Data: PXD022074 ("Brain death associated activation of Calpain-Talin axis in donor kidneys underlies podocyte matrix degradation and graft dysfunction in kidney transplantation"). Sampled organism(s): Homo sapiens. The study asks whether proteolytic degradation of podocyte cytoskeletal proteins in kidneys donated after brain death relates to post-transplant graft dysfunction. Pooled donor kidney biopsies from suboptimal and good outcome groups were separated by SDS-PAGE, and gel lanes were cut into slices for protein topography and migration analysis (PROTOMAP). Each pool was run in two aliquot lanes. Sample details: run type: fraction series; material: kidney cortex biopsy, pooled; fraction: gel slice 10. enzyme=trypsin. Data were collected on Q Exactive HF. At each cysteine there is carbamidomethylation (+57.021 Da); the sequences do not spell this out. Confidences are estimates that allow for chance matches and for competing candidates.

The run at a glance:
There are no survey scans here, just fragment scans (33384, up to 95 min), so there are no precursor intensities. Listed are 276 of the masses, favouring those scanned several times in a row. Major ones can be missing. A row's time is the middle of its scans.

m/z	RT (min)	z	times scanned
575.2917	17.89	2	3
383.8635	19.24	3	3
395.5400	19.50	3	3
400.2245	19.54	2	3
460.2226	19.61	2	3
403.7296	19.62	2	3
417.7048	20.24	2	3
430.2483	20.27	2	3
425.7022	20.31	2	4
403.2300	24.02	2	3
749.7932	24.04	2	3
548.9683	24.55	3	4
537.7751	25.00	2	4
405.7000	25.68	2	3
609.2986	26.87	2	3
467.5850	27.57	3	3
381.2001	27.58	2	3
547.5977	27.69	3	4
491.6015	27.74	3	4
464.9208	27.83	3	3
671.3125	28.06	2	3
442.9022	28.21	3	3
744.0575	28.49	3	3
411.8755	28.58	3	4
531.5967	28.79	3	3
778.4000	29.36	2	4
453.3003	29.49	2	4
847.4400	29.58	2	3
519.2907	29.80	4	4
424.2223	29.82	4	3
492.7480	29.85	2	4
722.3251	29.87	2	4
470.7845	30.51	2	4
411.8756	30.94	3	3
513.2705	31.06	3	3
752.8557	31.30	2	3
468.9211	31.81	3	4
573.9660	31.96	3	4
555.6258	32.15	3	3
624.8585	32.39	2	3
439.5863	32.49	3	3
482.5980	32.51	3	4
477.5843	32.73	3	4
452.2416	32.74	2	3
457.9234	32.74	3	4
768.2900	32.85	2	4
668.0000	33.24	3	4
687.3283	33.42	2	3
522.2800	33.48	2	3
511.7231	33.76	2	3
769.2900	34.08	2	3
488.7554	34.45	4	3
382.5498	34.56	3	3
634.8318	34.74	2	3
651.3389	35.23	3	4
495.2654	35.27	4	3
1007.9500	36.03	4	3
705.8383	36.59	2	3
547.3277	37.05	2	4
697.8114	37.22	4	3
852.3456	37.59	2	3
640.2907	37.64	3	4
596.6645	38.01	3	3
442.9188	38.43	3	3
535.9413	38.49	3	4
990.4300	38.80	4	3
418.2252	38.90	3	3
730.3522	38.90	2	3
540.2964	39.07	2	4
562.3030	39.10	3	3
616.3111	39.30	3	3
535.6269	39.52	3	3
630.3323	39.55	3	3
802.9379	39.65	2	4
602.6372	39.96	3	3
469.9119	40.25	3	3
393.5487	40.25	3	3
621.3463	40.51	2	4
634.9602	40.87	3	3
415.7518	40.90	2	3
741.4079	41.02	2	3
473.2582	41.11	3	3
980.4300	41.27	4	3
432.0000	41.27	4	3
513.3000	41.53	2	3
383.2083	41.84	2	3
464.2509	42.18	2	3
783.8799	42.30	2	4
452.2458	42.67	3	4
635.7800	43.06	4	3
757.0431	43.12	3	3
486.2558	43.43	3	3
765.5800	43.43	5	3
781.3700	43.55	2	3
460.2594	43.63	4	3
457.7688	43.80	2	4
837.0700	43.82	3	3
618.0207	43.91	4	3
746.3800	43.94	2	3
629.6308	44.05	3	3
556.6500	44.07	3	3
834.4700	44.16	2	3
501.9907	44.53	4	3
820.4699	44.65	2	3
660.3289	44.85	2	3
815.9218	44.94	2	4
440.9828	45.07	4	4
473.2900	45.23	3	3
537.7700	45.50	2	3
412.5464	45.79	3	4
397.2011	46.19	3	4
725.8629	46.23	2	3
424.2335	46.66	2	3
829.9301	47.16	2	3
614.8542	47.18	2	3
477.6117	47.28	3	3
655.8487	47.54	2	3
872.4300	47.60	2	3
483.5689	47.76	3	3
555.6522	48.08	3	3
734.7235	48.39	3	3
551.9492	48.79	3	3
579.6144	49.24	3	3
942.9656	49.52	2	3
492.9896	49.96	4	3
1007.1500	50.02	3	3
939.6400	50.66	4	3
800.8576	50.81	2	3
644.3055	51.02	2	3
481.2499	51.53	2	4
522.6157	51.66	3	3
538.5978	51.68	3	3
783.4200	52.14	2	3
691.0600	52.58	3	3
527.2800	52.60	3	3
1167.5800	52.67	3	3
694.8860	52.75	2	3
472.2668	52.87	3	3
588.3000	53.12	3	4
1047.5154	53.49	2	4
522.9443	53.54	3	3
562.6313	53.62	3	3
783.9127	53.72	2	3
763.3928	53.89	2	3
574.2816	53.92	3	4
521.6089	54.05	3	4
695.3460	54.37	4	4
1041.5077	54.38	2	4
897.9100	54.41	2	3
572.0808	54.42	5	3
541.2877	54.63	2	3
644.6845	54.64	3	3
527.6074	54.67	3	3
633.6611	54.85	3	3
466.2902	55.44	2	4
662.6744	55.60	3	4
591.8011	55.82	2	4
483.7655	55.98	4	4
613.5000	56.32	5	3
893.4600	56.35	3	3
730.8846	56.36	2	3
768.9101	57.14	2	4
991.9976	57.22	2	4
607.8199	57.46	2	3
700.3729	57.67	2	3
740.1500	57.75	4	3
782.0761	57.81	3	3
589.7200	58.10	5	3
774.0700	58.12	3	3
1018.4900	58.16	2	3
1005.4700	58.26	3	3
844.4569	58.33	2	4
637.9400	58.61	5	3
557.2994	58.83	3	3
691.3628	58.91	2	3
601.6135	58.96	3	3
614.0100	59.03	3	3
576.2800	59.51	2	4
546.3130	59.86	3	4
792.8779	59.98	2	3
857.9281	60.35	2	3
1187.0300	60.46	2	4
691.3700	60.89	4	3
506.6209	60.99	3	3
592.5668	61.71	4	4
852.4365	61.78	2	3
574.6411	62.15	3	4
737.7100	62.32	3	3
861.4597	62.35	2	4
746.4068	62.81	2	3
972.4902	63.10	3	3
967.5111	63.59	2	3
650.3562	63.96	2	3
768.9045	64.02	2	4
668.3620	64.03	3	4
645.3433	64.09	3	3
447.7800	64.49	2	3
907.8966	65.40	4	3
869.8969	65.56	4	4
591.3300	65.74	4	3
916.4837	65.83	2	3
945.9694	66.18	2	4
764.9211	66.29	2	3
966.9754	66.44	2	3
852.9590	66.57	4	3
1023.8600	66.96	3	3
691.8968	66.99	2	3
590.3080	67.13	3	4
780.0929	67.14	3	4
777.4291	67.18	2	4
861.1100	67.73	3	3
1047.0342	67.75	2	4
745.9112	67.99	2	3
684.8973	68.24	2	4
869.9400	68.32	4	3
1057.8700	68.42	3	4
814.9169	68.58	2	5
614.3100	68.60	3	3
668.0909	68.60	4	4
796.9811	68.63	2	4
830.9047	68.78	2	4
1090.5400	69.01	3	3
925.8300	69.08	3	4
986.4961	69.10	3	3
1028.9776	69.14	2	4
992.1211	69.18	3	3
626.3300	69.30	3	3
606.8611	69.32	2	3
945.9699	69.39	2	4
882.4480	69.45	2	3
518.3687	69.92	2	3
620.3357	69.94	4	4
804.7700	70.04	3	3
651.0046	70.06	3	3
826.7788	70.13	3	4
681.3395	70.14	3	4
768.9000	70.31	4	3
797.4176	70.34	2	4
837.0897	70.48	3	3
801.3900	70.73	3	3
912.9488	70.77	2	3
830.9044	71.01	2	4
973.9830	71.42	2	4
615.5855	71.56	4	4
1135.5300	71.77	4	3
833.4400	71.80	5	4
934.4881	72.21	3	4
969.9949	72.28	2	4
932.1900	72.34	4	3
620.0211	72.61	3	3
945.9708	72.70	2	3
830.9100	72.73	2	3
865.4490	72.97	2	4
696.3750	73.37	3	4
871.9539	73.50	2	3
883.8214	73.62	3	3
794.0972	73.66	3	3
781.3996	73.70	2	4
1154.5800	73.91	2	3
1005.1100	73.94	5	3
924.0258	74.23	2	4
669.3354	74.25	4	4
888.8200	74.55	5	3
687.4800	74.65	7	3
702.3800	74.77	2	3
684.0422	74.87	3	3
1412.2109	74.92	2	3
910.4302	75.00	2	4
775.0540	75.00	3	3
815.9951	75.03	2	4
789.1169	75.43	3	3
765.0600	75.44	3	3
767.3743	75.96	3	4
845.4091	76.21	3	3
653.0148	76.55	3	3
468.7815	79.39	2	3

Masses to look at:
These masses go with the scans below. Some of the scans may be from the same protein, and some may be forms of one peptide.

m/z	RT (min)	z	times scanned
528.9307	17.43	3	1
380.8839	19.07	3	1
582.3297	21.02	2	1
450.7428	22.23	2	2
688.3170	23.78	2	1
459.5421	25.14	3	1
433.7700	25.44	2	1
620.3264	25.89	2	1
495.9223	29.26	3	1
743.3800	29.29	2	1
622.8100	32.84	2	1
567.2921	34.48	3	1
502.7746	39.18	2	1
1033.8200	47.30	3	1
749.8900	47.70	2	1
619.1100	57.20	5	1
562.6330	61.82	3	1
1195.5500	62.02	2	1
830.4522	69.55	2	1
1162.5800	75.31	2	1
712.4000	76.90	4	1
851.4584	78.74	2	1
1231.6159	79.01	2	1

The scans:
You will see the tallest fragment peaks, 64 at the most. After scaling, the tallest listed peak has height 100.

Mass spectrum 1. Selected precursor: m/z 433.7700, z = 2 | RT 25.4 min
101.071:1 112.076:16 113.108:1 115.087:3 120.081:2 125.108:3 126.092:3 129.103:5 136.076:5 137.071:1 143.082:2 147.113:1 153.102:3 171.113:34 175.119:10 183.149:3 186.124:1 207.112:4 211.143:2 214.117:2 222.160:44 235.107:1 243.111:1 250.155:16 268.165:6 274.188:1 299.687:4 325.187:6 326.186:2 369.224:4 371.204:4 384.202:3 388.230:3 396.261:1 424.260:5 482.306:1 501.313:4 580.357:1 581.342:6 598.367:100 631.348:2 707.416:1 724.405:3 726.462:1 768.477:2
Peak identities: none made
Possible sequences: unidentified

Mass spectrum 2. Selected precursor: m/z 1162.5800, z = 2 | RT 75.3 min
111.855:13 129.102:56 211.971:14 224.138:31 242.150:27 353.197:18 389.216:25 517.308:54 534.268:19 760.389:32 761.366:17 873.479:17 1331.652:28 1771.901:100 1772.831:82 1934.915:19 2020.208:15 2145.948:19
Peak identities: y7 (761.366), y17 (1934.915), b2 (242.150), b3 (389.216), b4 (517.308), b2-H2O (224.138)
Possible sequences: {"QIFKLLQAPFTDCGDGPM(+15.99)LR isolated at M+1": "outside chance"}

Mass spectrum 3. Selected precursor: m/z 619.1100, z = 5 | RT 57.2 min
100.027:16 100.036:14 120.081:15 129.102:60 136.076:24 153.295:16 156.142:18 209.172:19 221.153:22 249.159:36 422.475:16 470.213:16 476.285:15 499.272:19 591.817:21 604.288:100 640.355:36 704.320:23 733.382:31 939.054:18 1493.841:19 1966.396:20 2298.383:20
Peak identities: y10^2+ (591.817), y11^2+ (640.355), y13^2+ (733.382), b11^2+ (604.288), b13-H2O^2+ (704.320), F immonium (120.081)
Possible sequences: {"KIAQNDHDLGDMSTVADPSVISHLFSHR isolated at M+1": "uncertain"}

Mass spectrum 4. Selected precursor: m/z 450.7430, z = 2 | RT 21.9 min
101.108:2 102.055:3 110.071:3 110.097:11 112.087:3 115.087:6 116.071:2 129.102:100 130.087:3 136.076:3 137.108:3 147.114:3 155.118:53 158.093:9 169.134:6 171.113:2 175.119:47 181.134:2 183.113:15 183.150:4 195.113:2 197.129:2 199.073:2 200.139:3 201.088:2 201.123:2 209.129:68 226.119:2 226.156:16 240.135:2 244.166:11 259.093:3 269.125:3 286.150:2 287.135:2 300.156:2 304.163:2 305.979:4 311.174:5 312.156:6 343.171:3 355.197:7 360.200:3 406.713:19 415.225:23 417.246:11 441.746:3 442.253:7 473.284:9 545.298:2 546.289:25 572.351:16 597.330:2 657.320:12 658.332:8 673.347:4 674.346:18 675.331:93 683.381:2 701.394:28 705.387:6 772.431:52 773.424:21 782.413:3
Peak identities: y1 (175.119), y2 (304.163), y4 (546.289), y5 (675.331), b1 (155.118), b2 (226.156), b3 (355.197), b5 (597.330), y1-NH3 (158.093), y2-H2O (286.150), y2-NH3 (287.135), y5-H2O (657.320), b2-NH3 (209.129), internal AE (201.088), internal EE (259.093), K immonium (101.108), E immonium (102.055), R-NH3 immonium (112.087)
Possible sequences: {"(+26.02)-KAELEER": "favoured"}

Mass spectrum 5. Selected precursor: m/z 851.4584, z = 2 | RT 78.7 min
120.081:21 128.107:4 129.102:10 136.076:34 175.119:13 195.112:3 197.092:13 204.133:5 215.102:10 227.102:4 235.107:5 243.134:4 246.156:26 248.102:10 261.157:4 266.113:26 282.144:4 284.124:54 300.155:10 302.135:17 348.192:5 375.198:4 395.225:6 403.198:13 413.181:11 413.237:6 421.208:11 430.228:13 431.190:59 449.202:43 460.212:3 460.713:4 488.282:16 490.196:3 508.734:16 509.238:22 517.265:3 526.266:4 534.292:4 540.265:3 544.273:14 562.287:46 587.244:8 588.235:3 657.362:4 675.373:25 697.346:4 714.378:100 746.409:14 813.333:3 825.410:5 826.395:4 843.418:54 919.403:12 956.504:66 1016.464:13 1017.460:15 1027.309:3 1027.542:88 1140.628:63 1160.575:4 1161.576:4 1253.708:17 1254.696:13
Peak identities: y1 (175.119), y2 (246.156), y3 (375.198), y4 (488.282), y6 (714.378), y7 (843.418), y8 (956.504), y9 (1027.542), y10 (1140.628), y11 (1253.708), b2 (215.102), b3 (302.135), b4 (449.202), b5 (562.287), b6 (675.373), b7 (746.409), y6-NH3 (697.346), y7-H2O (825.410), y7-NH3 (826.395), b2-H2O (197.092), b3-H2O (284.124), b4-H2O (431.190), b5-H2O (544.273), b6-H2O (657.362), a4 (421.208), a5 (534.292), internal EP (227.102), internal SF (235.107), internal LE (243.134), internal FL (261.157), internal SFL (348.192), internal PELEA (540.265), F immonium (120.081)
Possible sequences: {"(+42.01)-ATSFLLALEPELEAR": "probable"}

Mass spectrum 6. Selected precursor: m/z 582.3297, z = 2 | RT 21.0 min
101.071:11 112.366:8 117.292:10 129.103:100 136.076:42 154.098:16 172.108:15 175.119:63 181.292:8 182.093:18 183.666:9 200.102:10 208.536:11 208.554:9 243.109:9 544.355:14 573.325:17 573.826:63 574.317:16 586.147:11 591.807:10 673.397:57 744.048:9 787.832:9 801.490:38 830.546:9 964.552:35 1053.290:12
Peak identities: y1 (175.119), y4 (544.355), y5 (673.397), y6 (801.490), y7 (964.552), b2 (200.102), b2-H2O (182.093), a1 (101.071), a2 (172.108), prec-H2O^2+ (573.325), Y immonium (136.076)
Possible sequences: {"QAYKEQIKR": "secure"}

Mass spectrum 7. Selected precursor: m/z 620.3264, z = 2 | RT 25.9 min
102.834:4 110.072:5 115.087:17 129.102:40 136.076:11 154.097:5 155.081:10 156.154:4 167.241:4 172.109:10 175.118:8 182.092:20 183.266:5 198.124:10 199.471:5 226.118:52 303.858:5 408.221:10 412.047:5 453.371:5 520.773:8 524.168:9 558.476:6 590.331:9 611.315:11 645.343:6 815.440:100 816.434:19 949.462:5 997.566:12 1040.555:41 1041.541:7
Peak identities: y1 (175.118), y5 (590.331), y7 (815.440), y7^2+ (408.221), y9 (1040.555), y9^2+ (520.773), b2-H2O (182.092), a2 (172.109), prec-H2O^2+ (611.315), internal PQ-CO (198.124), internal PQ (226.118)
Possible sequences: {"QAPQPQSSLQR": "favoured"}

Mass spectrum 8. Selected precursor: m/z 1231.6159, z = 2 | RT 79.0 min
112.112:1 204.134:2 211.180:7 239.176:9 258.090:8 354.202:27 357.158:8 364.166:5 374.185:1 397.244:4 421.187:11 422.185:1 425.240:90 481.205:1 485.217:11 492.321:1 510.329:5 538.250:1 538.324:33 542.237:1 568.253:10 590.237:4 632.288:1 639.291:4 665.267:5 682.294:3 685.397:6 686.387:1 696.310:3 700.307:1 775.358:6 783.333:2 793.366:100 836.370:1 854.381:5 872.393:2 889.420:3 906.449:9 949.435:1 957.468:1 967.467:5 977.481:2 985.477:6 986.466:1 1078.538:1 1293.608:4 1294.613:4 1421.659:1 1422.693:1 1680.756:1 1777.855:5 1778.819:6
Peak identities: none made
Possible sequences: not identified

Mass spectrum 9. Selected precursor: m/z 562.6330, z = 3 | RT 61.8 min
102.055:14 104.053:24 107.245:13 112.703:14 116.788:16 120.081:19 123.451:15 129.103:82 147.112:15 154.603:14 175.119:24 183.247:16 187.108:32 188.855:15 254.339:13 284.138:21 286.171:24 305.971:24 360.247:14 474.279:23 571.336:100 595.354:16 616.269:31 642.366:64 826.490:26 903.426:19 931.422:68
Peak identities: y1 (175.119), y3 (474.279), y4 (571.336), y4^2+ (286.171), y5 (642.366), y7 (826.490), b6 (616.269), b9 (931.422), a9 (903.426), internal PW (284.138), M immonium (104.053)
Possible sequences: {"TDARGDIMAIAPWIR": "secure"}

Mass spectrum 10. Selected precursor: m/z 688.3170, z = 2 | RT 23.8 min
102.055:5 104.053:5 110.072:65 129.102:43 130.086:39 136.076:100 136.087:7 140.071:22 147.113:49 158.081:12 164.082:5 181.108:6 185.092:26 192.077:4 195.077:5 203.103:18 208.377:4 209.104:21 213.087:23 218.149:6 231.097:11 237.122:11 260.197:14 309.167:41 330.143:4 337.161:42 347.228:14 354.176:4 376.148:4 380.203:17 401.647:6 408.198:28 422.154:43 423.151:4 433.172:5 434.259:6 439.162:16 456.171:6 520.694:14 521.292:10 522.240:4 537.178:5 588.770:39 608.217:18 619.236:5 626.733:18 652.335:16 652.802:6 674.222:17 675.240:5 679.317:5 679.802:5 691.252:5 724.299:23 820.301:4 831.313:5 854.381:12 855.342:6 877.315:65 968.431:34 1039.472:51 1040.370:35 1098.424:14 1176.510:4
Peak identities: y1 (147.113), y2 (260.197), y3 (347.228), y4 (434.259), y5 (521.292), y6 (652.335), y8 (854.381), y9 (968.431), y10 (1039.472), y11^2+ (588.770), y13^2+ (652.802), b4 (337.161), b5 (408.198), b6 (522.240), b8 (724.299), b9 (855.342), y1-H2O (129.102), y1-NH3 (130.086), b12-H2O (1098.424), a4 (309.167), a5 (380.203), prec-H2O^2+ (679.317), prec-NH3^2+ (679.802), internal AH-CO (181.108), internal AH (209.104), M immonium (104.053), H immonium (110.072)
Possible sequences: {"AGAHANSDMSSSLK": "secure"}

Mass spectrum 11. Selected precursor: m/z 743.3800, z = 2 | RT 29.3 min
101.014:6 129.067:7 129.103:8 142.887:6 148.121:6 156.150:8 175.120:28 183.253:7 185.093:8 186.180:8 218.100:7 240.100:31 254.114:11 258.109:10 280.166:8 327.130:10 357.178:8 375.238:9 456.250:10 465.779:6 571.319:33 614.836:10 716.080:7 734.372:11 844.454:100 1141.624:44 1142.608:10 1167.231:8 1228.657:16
Peak identities: y1 (175.120), y3 (375.238), y7 (844.454), y10 (1141.624), y10^2+ (571.319), y11 (1228.657), y11^2+ (614.836), b2 (258.109), b2-H2O (240.100), b3-H2O (327.130), prec-H2O^2+ (734.372), internal SP (185.093)
Possible sequences: {"EQSPSLPEKDTVR": "probable"}

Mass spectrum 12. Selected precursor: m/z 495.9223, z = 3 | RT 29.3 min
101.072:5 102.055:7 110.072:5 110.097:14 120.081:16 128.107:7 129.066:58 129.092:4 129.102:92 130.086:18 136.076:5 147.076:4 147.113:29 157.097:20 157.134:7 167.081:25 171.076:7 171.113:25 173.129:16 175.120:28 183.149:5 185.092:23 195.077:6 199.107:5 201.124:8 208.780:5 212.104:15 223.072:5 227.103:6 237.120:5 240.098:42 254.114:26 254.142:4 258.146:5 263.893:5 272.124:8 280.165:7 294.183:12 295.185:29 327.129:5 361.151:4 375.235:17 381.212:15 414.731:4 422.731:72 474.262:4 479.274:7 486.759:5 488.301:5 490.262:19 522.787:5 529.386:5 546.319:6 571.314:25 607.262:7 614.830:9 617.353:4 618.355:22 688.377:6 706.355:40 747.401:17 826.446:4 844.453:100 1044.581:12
Same neutral mass as scan 11, at another charge and at about the same time. Shared peaks include that scan's y1, y3, y7, y10^2+ and y11^2+.
Peak identities: y1 (175.120), y3 (375.235), y4 (490.262), y5 (618.355), y6 (747.401), y7 (844.453), y7^2+ (422.731), y8^2+ (479.274), y9 (1044.581), y9^2+ (522.787), y10^2+ (571.314), y10^3+ (381.212), y11^2+ (614.830), y4-NH3^2+ (237.120), y7-H2O (826.446), b2-H2O (240.098), b3-H2O (327.129), a1 (102.055), internal SPS-H2O (254.114), internal SPS (272.124), Q immonium (101.072)
Possible sequences: {"EQSPSLPEKDTVR": "secure"}

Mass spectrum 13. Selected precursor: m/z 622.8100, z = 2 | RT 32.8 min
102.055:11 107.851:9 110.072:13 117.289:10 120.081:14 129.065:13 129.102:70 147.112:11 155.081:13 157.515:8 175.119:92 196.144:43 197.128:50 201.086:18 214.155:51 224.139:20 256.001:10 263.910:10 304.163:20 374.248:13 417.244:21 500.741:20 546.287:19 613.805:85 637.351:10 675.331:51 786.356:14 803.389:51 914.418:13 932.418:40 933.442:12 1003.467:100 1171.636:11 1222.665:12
Peak identities: y1 (175.119), y2 (304.163), y3 (417.244), y4 (546.287), y5 (675.331), y6 (803.389), y8 (1003.467), y6-NH3 (786.356), y7-H2O (914.418), b2-H2O (224.139), a2 (214.155), prec-H2O^2+ (613.805), internal AE (201.086), E immonium (102.055)
Possible sequences: {"QLAEQEELER": "secure"}

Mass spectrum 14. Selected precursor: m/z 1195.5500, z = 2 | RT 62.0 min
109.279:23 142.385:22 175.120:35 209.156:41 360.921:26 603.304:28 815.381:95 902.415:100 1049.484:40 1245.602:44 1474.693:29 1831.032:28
Peak identities: y1 (175.120), y5 (603.304), y7 (815.381), y8 (902.415), y9 (1049.484), y11 (1245.602)
Possible sequences: {"DTASDSPAGIDNPVFSPDEALDR isolated at M+1": "probable"}

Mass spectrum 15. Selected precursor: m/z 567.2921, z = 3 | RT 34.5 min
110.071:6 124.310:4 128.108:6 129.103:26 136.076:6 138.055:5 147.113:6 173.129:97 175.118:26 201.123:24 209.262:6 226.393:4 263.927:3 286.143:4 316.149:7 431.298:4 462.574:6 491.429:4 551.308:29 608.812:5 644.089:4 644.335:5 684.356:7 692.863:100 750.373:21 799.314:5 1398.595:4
Peak identities: y1 (175.118), y9^2+ (551.308), y10^2+ (608.812), y11^2+ (644.335), y12^2+ (692.863), y13^2+ (750.373), b2 (201.123), b3 (316.149), y12-NH3^2+ (684.356), a2 (173.129)
Possible sequences: {"SLDPADERDDVLAKR": "probable"}

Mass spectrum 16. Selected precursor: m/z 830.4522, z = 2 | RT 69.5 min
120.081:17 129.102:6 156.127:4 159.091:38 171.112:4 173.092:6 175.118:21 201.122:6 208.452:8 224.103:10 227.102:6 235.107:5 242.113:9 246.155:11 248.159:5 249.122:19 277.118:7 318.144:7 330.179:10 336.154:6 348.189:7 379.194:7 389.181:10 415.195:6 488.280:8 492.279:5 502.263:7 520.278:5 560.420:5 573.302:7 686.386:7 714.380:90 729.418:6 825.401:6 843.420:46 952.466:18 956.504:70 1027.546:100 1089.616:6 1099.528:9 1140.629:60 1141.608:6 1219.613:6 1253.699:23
Against scan 5, the neutral mass is about 42.01 Da lighter. Shared peaks include scan 5's y2, y4, y6, y7, y8, y9, y10 and y11. Moved by the same mass: that scan's b2 to 173.092, b5 to 520.278.
Peak identities: y1 (175.118), y2 (246.155), y4 (488.280), y6 (714.380), y7 (843.420), y8 (956.504), y9 (1027.546), y10 (1140.629), y11 (1253.699), b2 (173.092), b5 (520.278), y7-H2O (825.401), b3-H2O (242.113), b4-H2O (389.181), b5-H2O (502.263), b7-H2O (686.386), a5 (492.279), internal EP (227.102), internal SF (235.107), internal TSF-H2O (318.144), internal SFL-H2O (330.179), internal TSF (336.154), internal SFL (348.189), F immonium (120.081)
Possible sequences: {"ATSFLLALEPELEAR": "secure"}

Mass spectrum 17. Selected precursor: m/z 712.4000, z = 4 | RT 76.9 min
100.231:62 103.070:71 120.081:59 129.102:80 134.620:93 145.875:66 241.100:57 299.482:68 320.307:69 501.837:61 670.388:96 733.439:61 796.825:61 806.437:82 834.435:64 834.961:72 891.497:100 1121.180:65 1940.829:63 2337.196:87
Peak identities: none made
Possible sequences: no confident match

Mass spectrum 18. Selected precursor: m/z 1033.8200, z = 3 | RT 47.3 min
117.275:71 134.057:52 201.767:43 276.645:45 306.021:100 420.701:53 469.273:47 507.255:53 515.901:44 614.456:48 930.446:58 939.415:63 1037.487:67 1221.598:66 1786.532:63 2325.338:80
Peak identities: y4 (507.255), y17^2+ (939.415), b10 (1037.487), b12 (1221.598)
Possible sequences: {"GFSSSSKDQIAIPEDTPENTETASVCTKV isolated at M+1": "uncertain"}

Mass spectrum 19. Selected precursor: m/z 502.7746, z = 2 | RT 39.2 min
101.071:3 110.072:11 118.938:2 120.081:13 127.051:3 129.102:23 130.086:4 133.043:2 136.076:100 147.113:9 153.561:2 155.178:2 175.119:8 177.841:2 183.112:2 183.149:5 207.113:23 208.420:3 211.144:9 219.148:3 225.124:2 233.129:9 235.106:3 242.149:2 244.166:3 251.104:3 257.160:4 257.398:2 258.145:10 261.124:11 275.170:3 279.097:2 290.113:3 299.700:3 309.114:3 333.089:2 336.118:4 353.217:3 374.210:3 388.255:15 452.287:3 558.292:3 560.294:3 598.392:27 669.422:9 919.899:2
Peak identities: y1 (147.113), y2 (275.170), y3 (388.255), y5 (598.392), y5^2+ (299.700), y6 (669.422), b3 (336.118), y1-H2O (129.102), y1-NH3 (130.086), y2-H2O (257.160), y2-NH3 (258.145), internal PI-CO (183.149), internal YA-CO (207.113), internal PI (211.144), internal YA (235.106), internal LQ (242.149), internal DY-CO (251.104), internal DY (279.097), internal PILQ (452.287), Q immonium (101.071), Y immonium (136.076)
Possible sequences: {"GDYAPILQK": "secure"}

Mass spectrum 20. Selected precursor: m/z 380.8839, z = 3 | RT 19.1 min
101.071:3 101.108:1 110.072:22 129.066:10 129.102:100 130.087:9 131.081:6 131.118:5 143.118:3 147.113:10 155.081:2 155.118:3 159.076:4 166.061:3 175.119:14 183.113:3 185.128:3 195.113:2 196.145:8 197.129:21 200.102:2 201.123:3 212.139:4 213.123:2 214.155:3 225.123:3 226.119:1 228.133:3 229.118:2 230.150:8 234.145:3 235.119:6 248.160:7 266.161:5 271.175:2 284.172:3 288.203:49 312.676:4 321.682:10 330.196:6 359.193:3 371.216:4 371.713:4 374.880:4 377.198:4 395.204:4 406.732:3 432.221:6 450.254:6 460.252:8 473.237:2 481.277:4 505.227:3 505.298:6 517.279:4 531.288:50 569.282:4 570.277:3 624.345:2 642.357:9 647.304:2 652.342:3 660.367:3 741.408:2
Peak identities: y1 (147.113), y2 (248.160), y4 (505.298), y5 (642.357), y5^2+ (321.682), y6^2+ (371.216), y7^2+ (406.732), y8^2+ (450.254), y1-H2O (129.102), y1-NH3 (130.087), y2-H2O (230.150), y3-H2O (359.193), y5-H2O (624.345), y5-H2O^2+ (312.676), b2-NH3 (225.123), b5-H2O (481.277), a1 (101.071), a2 (214.155), prec-H2O^3+ (374.880), internal HKE (395.204), K immonium (101.108), H immonium (110.072)
Possible sequences: {"QISAVHKETK": "secure"}

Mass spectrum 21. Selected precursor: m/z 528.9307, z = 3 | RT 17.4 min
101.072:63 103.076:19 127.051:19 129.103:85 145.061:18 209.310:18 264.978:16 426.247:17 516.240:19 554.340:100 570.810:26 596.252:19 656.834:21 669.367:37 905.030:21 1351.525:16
Peak identities: y5 (554.340), y6 (669.367), y10^2+ (570.810), y12^2+ (656.834), b2 (145.061), y1-H2O (129.103), b2-H2O (127.051), Q immonium (101.072)
Possible sequences: {"GSQGDSKQQN(+0.98)GPPRK": "probable"}

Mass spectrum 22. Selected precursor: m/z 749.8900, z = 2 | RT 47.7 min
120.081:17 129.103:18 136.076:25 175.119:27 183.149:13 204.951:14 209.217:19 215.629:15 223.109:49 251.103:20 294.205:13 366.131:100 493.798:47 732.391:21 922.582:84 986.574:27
Peak identities: y1 (175.119), y9 (986.574), y9^2+ (493.798), b2 (251.103), b3 (366.131), y9-CH4SO (922.582), a2 (223.109), F immonium (120.081), Y immonium (136.076)
Possible sequences: {"SYDFPIGM(+15.99)GIVKR": "probable"}

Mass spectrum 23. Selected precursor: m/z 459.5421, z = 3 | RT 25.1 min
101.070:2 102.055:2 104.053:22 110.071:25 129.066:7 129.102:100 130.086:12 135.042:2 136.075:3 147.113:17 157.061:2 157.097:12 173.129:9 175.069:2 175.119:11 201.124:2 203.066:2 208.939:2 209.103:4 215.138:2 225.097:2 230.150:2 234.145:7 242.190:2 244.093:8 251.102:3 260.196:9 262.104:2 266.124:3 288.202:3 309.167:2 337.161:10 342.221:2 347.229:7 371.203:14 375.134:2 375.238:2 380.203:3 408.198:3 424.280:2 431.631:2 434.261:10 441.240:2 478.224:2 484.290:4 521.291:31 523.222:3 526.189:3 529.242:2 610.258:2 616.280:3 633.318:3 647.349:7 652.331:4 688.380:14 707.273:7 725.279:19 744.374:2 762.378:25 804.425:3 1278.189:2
Relative to scan 10, this peptide measures about 0.99 Da heavier. Recurring here: that scan's b4, b5, y1, y2, y3, y4, y5 and y6. Moved by the same mass: that scan's b6 to 523.222, b8 to 725.279.
Peak identities: y1 (147.113), y2 (260.196), y3 (347.229), y4 (434.261), y5 (521.291), y6 (652.331), b2 (129.066), b4 (337.161), b5 (408.198), b6 (523.222), b7 (610.258), b8 (725.279), y1-H2O (129.102), y1-NH3 (130.086), b8-H2O (707.273), a2 (101.070), a4 (309.167), a5 (380.203), internal SSS-H2O (244.093), internal SSS (262.104), internal GAH (266.124), M immonium (104.053), H immonium (110.071)
Possible sequences: {"AGAHAN(+0.98)SDMSSSLK": "secure"}

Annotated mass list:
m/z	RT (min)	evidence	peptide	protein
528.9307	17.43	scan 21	GSQGDSKQQN(+0.98)GPPRK	PDLIM5
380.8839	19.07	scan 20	QISAVHKETK	CCDC93
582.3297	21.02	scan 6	QAYKEQIKR	ZNF326
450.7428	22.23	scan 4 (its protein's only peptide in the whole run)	(+26.02)-KAELEER (uncertain)	CCDC88C, if the peptide is right (rests on one peptide)
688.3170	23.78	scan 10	AGAHANSDMSSSLK	SLC23A1
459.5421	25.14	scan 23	AGAHAN(+0.98)SDMSSSLK	SLC23A1
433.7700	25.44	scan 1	unassigned	-
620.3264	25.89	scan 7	QAPQPQSSLQR (uncertain)	GATAD2B, if the peptide is right
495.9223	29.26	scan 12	EQSPSLPEKDTVR	HSPA12B
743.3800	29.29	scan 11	EQSPSLPEKDTVR	HSPA12B
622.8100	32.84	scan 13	QLAEQEELER	SWAP70
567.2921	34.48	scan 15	SLDPADERDDVLAKR	GATAD2B
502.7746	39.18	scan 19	GDYAPILQK	DPP3
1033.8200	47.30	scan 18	GFSSSSKDQIAIPEDTPENTETASVCTKV isolated at M+1 (uncertain)	SLC23A1, if the peptide is right
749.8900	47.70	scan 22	SYDFPIGM(+15.99)GIVKR	SLC23A1
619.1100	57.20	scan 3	KIAQNDHDLGDMSTVADPSVISHLFSHR isolated at M+1 (uncertain)	ACSS2, if the peptide is right
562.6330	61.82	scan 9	TDARGDIMAIAPWIR	SLC23A1
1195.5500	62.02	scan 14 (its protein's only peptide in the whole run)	DTASDSPAGIDNPVFSPDEALDR isolated at M+1	SLC9A3 (rests on one peptide)
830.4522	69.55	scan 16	ATSFLLALEPELEAR	RPN1
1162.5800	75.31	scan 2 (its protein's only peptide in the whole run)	QIFKLLQAPFTDCGDGPM(+15.99)LR isolated at M+1 (only a guess)	ITPR1, if the peptide is right (rests on one peptide)
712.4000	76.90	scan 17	unassigned	-
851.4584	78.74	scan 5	(+42.01)-ATSFLLALEPELEAR	RPN1
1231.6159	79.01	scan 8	unassigned	-

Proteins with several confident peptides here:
- Scans 9, 10, 22 and 23: 3 peptides of Solute carrier family 23 member 1 (SLC23A1, Q9UHI7). These scans cover residues 290-304 and 529-555 of its 598 residues. Scan 18 may belong here too.